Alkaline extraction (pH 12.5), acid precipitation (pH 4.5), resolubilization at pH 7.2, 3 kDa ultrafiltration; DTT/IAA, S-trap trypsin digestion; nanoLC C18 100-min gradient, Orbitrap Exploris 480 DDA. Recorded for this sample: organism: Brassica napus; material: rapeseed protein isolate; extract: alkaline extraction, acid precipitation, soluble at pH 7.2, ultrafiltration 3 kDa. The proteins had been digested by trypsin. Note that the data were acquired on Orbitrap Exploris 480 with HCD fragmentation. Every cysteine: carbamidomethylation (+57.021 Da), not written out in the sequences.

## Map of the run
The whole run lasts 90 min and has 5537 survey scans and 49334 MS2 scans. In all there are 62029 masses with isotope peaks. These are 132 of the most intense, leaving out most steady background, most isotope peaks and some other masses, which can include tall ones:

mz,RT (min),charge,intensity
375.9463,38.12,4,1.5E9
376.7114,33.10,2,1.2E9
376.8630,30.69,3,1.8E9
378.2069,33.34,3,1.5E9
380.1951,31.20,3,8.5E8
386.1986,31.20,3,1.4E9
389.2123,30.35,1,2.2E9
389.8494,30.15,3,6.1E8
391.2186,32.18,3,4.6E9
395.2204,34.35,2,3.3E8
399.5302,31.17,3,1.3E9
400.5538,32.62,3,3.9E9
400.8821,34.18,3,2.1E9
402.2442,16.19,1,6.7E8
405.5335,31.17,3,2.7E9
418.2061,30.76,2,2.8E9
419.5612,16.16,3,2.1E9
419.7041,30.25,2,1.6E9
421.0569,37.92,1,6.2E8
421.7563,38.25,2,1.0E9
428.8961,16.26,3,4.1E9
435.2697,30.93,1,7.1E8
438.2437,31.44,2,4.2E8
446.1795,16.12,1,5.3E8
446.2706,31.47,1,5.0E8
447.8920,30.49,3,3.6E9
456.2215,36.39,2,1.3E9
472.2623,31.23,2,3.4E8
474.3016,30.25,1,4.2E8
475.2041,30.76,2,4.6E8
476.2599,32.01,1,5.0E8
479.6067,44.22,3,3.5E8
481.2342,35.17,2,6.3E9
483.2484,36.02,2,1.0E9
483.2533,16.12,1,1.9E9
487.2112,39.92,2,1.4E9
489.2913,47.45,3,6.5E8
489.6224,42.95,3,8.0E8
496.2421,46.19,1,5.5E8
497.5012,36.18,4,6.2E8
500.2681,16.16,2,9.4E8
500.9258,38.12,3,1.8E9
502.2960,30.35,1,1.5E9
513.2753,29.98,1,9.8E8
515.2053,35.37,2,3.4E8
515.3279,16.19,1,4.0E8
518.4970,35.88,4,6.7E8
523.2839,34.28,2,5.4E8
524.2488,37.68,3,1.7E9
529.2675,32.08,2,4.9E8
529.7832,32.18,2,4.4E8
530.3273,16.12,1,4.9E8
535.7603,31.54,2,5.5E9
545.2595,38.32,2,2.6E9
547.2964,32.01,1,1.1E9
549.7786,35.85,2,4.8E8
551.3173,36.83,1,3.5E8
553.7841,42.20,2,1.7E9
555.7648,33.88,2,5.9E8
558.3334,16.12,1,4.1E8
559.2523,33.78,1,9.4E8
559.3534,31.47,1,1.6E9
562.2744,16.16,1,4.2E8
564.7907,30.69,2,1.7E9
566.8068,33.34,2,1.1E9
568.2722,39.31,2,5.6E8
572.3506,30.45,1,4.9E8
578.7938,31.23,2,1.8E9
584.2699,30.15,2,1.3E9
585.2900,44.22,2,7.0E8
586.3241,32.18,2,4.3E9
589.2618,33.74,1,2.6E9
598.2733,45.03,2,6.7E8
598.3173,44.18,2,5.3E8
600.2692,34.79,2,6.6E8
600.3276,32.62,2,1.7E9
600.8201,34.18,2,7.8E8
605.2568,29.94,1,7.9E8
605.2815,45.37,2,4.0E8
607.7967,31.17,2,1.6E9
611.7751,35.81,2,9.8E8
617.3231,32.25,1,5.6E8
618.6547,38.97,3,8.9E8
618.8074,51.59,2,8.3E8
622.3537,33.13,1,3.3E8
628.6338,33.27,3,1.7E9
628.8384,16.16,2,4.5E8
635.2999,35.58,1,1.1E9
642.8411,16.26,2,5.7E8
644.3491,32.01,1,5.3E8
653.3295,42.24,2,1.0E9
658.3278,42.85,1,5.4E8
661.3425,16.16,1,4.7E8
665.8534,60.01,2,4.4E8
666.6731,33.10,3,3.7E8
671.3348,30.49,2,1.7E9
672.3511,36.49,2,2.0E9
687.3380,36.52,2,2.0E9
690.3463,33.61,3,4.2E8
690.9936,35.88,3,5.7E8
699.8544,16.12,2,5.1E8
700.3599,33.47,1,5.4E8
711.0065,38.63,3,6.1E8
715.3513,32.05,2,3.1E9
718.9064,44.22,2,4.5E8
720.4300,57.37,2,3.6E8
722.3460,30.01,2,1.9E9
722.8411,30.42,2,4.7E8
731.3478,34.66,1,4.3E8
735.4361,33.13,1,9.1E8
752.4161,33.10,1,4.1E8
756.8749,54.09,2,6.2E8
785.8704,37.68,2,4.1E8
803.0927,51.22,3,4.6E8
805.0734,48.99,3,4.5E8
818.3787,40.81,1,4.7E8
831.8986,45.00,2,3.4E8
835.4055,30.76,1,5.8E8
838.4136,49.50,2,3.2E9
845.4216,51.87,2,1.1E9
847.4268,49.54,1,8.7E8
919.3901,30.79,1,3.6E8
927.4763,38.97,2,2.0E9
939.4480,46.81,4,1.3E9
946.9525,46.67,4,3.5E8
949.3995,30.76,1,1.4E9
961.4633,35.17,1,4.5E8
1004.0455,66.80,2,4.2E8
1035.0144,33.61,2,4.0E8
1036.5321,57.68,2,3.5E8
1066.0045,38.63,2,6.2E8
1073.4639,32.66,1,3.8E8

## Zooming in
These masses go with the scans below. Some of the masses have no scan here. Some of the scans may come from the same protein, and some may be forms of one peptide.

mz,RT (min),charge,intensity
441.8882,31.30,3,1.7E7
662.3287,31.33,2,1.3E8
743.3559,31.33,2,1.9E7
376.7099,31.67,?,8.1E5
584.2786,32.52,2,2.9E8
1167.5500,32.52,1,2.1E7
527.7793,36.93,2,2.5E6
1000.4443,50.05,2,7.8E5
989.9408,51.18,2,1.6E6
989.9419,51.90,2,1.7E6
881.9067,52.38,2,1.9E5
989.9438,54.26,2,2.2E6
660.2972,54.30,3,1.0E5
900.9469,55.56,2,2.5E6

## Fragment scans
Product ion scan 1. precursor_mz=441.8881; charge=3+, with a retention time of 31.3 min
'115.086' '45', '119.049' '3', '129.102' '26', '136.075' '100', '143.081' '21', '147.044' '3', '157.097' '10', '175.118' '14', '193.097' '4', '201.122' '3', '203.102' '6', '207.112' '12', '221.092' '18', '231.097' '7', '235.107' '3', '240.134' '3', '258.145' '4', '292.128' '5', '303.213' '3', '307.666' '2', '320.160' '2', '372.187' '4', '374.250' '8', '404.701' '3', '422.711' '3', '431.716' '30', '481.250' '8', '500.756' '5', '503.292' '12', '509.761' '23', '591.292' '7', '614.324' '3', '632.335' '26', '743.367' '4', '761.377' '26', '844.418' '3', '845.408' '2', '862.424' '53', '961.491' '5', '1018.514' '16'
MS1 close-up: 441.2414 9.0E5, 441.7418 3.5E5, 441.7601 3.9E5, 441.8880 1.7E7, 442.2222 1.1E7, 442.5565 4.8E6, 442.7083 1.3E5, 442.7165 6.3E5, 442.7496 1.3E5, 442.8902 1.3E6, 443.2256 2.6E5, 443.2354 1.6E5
Peak annotations:
- 115.086: a2
- 129.102: internal GV-CO
- 136.075: Y immonium
- 143.081: b2
- 157.097: internal GV
- 175.118: y1
- 193.097: internal YG-CO
- 201.122: internal VT
- 203.102: internal TE-CO
- 207.112: internal AY-CO
- 221.092: internal YG
- 231.097: internal TE
- 235.107: internal AY
- 240.134: internal GVT-H2O
- 258.145: internal GVT
- 292.128: internal AYG
- 303.213: y2
- 307.666: y5-H2O²⁺
- 320.160: internal YGV
- 372.187: y6-H2O²⁺
- 374.250: y3
- 422.711: y7-H2O²⁺
- 431.716: y7²⁺
- 481.250: y8²⁺
- 500.756: y9-H2O²⁺
- 503.292: y4
- 509.761: y9²⁺
- 591.292: y10²⁺
- 614.324: y5-H2O
- 632.335: y5
- 743.367: y6-H2O
- 761.377: y6
- 844.418: y7-H2O
- 862.424: y7
- 961.491: y8
- 1018.514: y9
Best match: AAYGVTEEEAKR
Estimated confidence: 99%
From: 11S globulin (BnaC08g43570D, A0A078FAN5)

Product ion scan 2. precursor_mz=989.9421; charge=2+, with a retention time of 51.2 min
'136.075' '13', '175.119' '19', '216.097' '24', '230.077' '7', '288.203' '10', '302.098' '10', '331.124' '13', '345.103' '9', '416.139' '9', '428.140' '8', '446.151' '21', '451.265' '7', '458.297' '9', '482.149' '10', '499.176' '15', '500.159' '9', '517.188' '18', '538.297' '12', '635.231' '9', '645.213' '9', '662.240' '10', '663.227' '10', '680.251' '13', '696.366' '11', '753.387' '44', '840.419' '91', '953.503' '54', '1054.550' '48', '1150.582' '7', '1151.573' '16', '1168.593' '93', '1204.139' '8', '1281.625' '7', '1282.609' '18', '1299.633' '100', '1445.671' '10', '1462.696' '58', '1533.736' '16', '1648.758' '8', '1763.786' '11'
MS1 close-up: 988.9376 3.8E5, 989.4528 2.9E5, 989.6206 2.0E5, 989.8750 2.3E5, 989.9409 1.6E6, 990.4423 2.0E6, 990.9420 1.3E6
Peak annotations:
- 136.075: Y immonium
- 175.119: y1
- 216.097: b2
- 230.077: internal ND
- 288.203: y2
- 302.098: internal DN[Deamidated]A
- 331.124: b3
- 345.103: internal NDN[Deamidated]
- 416.139: internal NDN[Deamidated]A
- 428.140: b4-H2O
- 446.151: b4
- 451.265: y3
- 499.176: b5-H2O
- 500.159: b5-NH3
- 517.188: b5
- 538.297: y4
- 662.240: b6-H2O
- 663.227: b6-NH3
- 680.251: b6
- 696.366: y6
- 753.387: y7
- 840.419: y8
- 953.503: y9
- 1054.550: y10
- 1150.582: y11-H2O
- 1151.573: y11-NH3
- 1168.593: y11
- 1281.625: y12-H2O
- 1282.609: y12-NH3
- 1299.633: y12
- 1445.671: y13-NH3
- 1462.696: y13
- 1533.736: y14
- 1648.758: y15
- 1763.786: y16
Best match: TNDN[Deamidated]AYMNTLSGGTSYLR
Estimated confidence: 99%
From: 11S globulin (BnaC08g43570D, A0A078FAN5)

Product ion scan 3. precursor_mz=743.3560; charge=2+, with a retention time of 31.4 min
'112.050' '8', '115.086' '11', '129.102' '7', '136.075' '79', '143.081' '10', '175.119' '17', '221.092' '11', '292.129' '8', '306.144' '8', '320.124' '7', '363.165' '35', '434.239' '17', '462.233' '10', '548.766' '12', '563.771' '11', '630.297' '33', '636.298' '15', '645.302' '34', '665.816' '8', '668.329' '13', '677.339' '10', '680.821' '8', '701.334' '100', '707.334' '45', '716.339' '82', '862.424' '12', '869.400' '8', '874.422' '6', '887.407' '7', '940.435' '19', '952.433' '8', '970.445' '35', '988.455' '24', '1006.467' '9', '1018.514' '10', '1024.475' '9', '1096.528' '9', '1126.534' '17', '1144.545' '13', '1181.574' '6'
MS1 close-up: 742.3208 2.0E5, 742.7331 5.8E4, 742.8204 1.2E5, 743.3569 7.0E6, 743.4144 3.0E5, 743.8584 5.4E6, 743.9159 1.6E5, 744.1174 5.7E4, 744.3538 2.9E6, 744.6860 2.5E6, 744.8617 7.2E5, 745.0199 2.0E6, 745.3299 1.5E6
Peak annotations:
- 115.086: a2
- 136.075: Y immonium
- 143.081: b2
- 175.119: y1
- 292.129: internal AYG
- 306.144: b3
- 363.165: b4
- 434.239: a5
- 462.233: b5
- 1006.467: y7-H2O
- 1024.475: y7
Best match: AAYGVTEEEAK[Hex]R
Estimated confidence: 35%
From: 11S globulin (BnaC08g43570D, A0A078FAN5), if the peptide is right

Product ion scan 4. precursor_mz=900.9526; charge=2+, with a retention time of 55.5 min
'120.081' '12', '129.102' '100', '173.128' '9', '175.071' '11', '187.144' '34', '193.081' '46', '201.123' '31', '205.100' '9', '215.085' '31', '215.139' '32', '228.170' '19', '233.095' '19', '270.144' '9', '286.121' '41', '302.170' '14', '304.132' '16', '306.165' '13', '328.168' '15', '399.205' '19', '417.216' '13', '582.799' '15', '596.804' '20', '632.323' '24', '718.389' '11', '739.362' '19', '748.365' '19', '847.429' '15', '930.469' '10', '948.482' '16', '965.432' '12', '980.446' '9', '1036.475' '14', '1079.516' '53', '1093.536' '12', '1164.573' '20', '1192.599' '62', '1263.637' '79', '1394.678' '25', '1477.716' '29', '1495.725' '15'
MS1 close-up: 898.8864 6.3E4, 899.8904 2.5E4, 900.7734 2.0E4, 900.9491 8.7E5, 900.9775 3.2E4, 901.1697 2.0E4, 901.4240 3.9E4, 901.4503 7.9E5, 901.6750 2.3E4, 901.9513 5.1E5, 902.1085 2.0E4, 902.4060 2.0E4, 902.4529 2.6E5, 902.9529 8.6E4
Peak annotations:
- 120.081: F immonium
- 173.128: internal LS-CO
- 175.071: y2-H2O
- 187.144: internal TL-CO
- 193.081: y2
- 201.123: internal LS
- 205.100: internal TM-CO
- 215.085: internal TM-H2O
- 215.139: internal TL
- 228.170: b2
- 233.095: internal TM
- 286.121: internal AMT-H2O
- 302.170: internal TLS
- 304.132: internal AMT
- 306.165: y3
- 417.216: internal TMLA
- 596.804: b10²⁺
- 632.323: b11²⁺
- 718.389: b6
- 739.362: b13-H2O²⁺
- 748.365: b13²⁺
- 847.429: b7
- 930.469: b8-H2O
- 948.482: b8
- 1079.516: b9
- 1192.599: b10
- 1263.637: b11
- 1394.678: b12
- 1477.716: b13-H2O
- 1495.725: b13
Best match: VKFSQQETMLAMTLSS
Estimated confidence: 90%
From: 11S globulin (BnaC08g43570D, A0A078FAN5)

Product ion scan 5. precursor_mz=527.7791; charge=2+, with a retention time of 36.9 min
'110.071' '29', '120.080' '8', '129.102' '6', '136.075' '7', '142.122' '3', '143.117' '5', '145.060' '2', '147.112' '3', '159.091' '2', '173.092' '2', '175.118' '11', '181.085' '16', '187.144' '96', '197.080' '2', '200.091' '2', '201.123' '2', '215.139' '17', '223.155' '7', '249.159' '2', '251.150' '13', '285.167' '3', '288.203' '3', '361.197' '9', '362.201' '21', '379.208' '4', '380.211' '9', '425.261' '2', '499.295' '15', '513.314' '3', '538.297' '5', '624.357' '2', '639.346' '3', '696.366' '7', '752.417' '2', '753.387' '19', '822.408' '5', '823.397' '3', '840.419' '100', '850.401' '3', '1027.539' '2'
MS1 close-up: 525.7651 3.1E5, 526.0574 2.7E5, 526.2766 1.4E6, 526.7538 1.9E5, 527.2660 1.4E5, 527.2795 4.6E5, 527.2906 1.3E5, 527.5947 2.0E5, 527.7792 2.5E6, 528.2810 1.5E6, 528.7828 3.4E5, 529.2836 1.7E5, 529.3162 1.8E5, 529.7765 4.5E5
Compared with scan 2, this peptide measures about 924.33 Da lighter. The peaks in common include that scan's y1, y2, y4, y6, y7 and y8.
Peak annotations:
- 136.075: Y immonium
- 145.060: internal SG
- 175.118: y1
- 187.144: a2
- 201.123: internal LS
- 215.139: b2
- 288.203: y2
- 538.297: y4
- 639.346: y5
- 696.366: y6
- 753.387: y7
- 822.408: y8-H2O
- 823.397: y8-NH3
- 840.419: y8
Best match: TLSGGTSYLR
Estimated confidence: 99%
From: 11S globulin (BnaC08g43570D, A0A078FAN5)

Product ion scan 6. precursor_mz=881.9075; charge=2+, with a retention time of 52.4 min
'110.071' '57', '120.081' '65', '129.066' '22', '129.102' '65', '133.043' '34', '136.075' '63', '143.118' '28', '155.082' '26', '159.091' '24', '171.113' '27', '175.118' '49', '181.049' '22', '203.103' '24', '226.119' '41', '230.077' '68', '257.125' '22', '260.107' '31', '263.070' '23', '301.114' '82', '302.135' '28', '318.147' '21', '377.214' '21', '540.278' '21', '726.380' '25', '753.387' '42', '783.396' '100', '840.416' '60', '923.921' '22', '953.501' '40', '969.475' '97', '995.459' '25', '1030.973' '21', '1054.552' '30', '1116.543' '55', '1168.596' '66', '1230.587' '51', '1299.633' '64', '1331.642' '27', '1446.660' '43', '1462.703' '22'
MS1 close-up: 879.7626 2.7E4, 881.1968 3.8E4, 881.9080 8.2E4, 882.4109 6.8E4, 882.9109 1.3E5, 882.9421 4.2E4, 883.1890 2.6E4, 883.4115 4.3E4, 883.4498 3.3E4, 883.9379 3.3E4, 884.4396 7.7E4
Against scan 5, this peptide measures about 708.26 Da heavier. Recurring here: scan 5's y1, y7 and y8.
Peak annotations:
- 136.075: Y immonium
- 175.118: y1
- 230.077: b2
- 301.114: b3
- 753.387: y7
- 840.416: y8
- 953.501: y9
- 1054.552: y10
- 1168.596: y11
- 1299.633: y12
- 1462.703: y13
Best match: DNAYMNTLSGGTSYLR
Estimated confidence: 99%
From: 11S globulin (BnaC08g43570D, A0A078FAN5)

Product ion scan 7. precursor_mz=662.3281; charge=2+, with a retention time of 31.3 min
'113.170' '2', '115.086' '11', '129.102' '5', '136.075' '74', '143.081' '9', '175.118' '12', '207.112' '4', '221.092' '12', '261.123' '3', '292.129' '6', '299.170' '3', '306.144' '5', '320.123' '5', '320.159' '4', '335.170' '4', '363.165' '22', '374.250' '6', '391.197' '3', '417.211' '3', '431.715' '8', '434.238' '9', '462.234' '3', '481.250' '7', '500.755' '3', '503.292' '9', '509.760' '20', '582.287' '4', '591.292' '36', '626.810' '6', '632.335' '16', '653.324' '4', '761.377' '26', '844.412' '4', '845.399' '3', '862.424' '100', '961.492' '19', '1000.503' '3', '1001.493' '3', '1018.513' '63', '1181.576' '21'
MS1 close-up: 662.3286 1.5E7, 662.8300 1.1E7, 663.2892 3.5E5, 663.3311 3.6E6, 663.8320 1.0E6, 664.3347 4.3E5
Same neutral mass as scan 1, at another charge and at about the same time. The peaks in common include that scan's y6, y7, y7²⁺, y8, y8²⁺, y9, y9²⁺ and y10²⁺.
Peak annotations:
- 115.086: a2
- 136.075: Y immonium
- 143.081: b2
- 175.118: y1
- 221.092: internal YG
- 292.129: internal AYG
- 306.144: b3
- 320.159: internal YGV
- 335.170: a4
- 363.165: b4
- 374.250: y3
- 391.197: internal AYGV
- 431.715: y7²⁺
- 434.238: a5
- 462.234: b5
- 481.250: y8²⁺
- 500.755: y9-H2O²⁺
- 503.292: y4
- 509.760: y9²⁺
- 582.287: y10-H2O²⁺
- 591.292: y10²⁺
- 626.810: y11²⁺
- 632.335: y5
- 653.324: precursor-H2O²⁺
- 761.377: y6
- 844.412: y7-H2O
- 845.399: y7-NH3
- 862.424: y7
- 961.492: y8
- 1000.503: y9-H2O
- 1001.493: y9-NH3
- 1018.513: y9
- 1181.576: y10
Best match: AAYGVTEEEAKR
Estimated confidence: 99%
From: 11S globulin (BnaC08g43570D, A0A078FAN5)

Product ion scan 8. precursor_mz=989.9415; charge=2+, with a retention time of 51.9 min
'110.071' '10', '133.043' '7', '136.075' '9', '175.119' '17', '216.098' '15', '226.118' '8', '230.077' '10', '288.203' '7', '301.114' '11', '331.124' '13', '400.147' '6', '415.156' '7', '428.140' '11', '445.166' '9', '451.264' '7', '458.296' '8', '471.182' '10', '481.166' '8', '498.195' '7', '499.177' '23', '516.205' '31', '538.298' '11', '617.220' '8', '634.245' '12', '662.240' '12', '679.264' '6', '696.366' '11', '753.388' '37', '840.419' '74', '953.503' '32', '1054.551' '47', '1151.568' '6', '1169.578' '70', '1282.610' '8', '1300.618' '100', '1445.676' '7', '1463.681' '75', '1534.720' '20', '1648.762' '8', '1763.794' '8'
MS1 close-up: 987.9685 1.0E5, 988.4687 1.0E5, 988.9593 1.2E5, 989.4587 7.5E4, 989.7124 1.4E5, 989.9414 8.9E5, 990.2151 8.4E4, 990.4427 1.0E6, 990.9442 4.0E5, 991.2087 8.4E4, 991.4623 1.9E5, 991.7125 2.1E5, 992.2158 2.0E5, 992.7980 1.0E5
The same precursor as scan 2. A modification may sit on another residue here, which would move the fragments between the two sites. The peaks in common include scan 2's y4, y6, y7, y8, y9, y10, y15 and y16.
Peak annotations:
- 136.075: Y immonium
- 175.119: y1
- 216.098: b2
- 230.077: internal ND
- 288.203: y2
- 301.114: internal DNA
- 331.124: b3
- 415.156: internal NDNA
- 428.140: b4-NH3
- 445.166: b4
- 451.264: y3
- 498.195: b5-H2O
- 499.177: b5-NH3
- 516.205: b5
- 538.298: y4
- 662.240: b6-NH3
- 679.264: b6
- 696.366: y6
- 753.388: y7
- 840.419: y8
- 953.503: y9
- 1054.551: y10
- 1151.568: y11-H2O
- 1169.578: y11
- 1282.610: y12-H2O
- 1300.618: y12
- 1445.676: y13-H2O
- 1463.681: y13
- 1534.720: y14
- 1648.762: y15
- 1763.794: y16
Best match: TNDNAYMN[Deamidated]TLSGGTSYLR
Estimated confidence: 99%
From: 11S globulin (BnaC08g43570D, A0A078FAN5)

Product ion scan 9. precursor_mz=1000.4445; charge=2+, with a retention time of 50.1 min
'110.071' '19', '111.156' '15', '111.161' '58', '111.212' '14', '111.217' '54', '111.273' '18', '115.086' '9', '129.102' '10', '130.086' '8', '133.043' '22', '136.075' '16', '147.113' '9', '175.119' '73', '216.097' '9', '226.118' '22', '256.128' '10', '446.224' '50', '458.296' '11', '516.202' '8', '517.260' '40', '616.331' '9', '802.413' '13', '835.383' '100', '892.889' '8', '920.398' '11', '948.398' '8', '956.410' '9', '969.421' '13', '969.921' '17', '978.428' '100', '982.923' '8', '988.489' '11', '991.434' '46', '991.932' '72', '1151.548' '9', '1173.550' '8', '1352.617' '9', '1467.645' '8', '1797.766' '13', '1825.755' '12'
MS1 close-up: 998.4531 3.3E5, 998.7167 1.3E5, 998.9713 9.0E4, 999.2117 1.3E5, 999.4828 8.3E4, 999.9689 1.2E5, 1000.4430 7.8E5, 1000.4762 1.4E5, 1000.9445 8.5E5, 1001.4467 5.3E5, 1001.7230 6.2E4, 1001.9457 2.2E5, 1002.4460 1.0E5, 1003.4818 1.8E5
Peak annotations: none
Best match: unknown

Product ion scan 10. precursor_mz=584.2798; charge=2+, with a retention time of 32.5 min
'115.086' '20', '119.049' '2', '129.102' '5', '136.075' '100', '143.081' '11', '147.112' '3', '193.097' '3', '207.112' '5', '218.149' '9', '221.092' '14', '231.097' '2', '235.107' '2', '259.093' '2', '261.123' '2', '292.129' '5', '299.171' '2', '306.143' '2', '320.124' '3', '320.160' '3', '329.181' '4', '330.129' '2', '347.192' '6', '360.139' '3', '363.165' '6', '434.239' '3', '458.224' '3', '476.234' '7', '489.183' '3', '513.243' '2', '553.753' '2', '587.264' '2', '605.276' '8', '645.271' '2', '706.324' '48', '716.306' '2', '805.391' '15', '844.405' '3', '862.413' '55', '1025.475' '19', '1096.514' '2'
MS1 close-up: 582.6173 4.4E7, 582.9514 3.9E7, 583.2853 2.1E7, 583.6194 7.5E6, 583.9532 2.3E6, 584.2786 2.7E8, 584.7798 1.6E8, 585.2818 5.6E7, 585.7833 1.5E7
Relative to scan 7, the neutral mass is about 156.10 Da lighter. Recurring here: that scan's b2, b3 and b4. Moved by the same mass: that scan's y3 to 218.149 (y2 here), y4 to 347.192 (y3 here), y5 to 476.234 (y4 here), y6 to 605.276 (y5 here), y7 to 706.324 (y6 here).
Peak annotations:
- 115.086: a2
- 129.102: y1-H2O
- 136.075: Y immonium
- 143.081: b2
- 147.112: y1
- 193.097: internal YG-CO
- 207.112: internal AY-CO
- 218.149: y2
- 221.092: internal YG
- 231.097: internal TE
- 235.107: internal AY
- 259.093: internal EE
- 292.129: internal AYG
- 306.143: b3
- 320.160: internal YGV
- 329.181: y3-H2O
- 330.129: internal EEA
- 347.192: y3
- 360.139: internal TEE
- 363.165: b4
- 458.224: y4-H2O
- 476.234: y4
- 489.183: internal TEEE
- 513.243: y9²⁺
- 587.264: y5-H2O
- 605.276: y5
- 706.324: y6
- 805.391: y7
- 844.405: y8-H2O
- 862.413: y8
- 1025.475: y9
- 1096.514: y10
Best match: AAYGVTEEEAK
Estimated confidence: 99%
From: 11S globulin (BnaC08g43570D, A0A078FAN5)

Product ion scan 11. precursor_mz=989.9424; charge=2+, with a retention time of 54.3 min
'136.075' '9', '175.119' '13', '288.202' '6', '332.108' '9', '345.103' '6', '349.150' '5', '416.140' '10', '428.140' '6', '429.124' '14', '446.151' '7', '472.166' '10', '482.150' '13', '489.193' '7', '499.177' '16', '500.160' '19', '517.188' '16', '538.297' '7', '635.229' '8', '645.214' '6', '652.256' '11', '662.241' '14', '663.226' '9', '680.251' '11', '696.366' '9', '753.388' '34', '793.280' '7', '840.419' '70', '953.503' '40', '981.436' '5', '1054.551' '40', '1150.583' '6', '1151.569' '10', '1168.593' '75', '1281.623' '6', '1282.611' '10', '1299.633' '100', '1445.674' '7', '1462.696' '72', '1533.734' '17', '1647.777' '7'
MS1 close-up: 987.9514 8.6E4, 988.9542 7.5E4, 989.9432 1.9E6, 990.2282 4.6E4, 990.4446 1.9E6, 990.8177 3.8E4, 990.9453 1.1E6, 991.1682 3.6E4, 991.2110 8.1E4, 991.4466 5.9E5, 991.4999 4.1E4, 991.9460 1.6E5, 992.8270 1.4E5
Same precursor as scan 2, but 3 min later. A modification may sit on another residue here, which would move the fragments between the two sites. Shared peaks include that scan's y7, y8, y9, y10, y11, y12, y13 and y14.
Peak annotations:
- 136.075: Y immonium
- 175.119: y1
- 288.202: y2
- 332.108: b3
- 345.103: internal N[Deamidated]DN
- 349.150: internal NAY
- 416.140: internal N[Deamidated]DNA
- 428.140: b4-H2O
- 429.124: b4-NH3
- 446.151: b4
- 489.193: a5
- 499.177: b5-H2O
- 500.160: b5-NH3
- 517.188: b5
- 538.297: y4
- 652.256: a6
- 662.241: b6-H2O
- 663.226: b6-NH3
- 680.251: b6
- 696.366: y6
- 753.388: y7
- 793.280: b7-H2O
- 840.419: y8
- 953.503: y9
- 981.436: precursor-NH3²⁺
- 1054.551: y10
- 1150.583: y11-H2O
- 1151.569: y11-NH3
- 1168.593: y11
- 1281.623: y12-H2O
- 1282.611: y12-NH3
- 1299.633: y12
- 1445.674: y13-NH3
- 1462.696: y13
- 1533.734: y14
- 1647.777: y15
Best match: TN[Deamidated]DNAYMNTLSGGTSYLR
Estimated confidence: 95%
From: 11S globulin (BnaC08g43570D, A0A078FAN5)

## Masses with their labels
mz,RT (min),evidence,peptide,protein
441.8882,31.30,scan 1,AAYGVTEEEAKR,11S globulin (A0A078FAN5)
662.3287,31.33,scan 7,AAYGVTEEEAKR,11S globulin (A0A078FAN5)
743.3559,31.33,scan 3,AAYGVTEEEAK[Hex]R (only a guess),"11S globulin (A0A078FAN5), if the peptide is right"
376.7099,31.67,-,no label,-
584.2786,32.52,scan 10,AAYGVTEEEAK,11S globulin (A0A078FAN5)
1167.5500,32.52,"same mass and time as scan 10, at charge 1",AAYGVTEEEAK,11S globulin (A0A078FAN5)
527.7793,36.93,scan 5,TLSGGTSYLR,11S globulin (A0A078FAN5)
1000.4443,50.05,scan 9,no label,-
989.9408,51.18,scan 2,TNDN[Deamidated]AYMNTLSGGTSYLR,11S globulin (A0A078FAN5)
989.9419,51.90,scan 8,TNDNAYMN[Deamidated]TLSGGTSYLR,11S globulin (A0A078FAN5)
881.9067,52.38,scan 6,DNAYMNTLSGGTSYLR,11S globulin (A0A078FAN5)
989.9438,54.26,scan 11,TN[Deamidated]DNAYMNTLSGGTSYLR,11S globulin (A0A078FAN5)
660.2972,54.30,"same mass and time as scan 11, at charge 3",TN[Deamidated]DNAYMNTLSGGTSYLR,11S globulin (A0A078FAN5)
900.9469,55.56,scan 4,VKFSQQETMLAMTLSS,11S globulin (A0A078FAN5)

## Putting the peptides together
- Scans 1, 2, 4, 5, 6, 7, 8, 10 and 11: 6 peptides of 11S globulin (BnaC08g43570D, A0A078FAN5). These scans cover residues 393-410 and 419-446 of its 446 residues. Scan 3 may belong here too.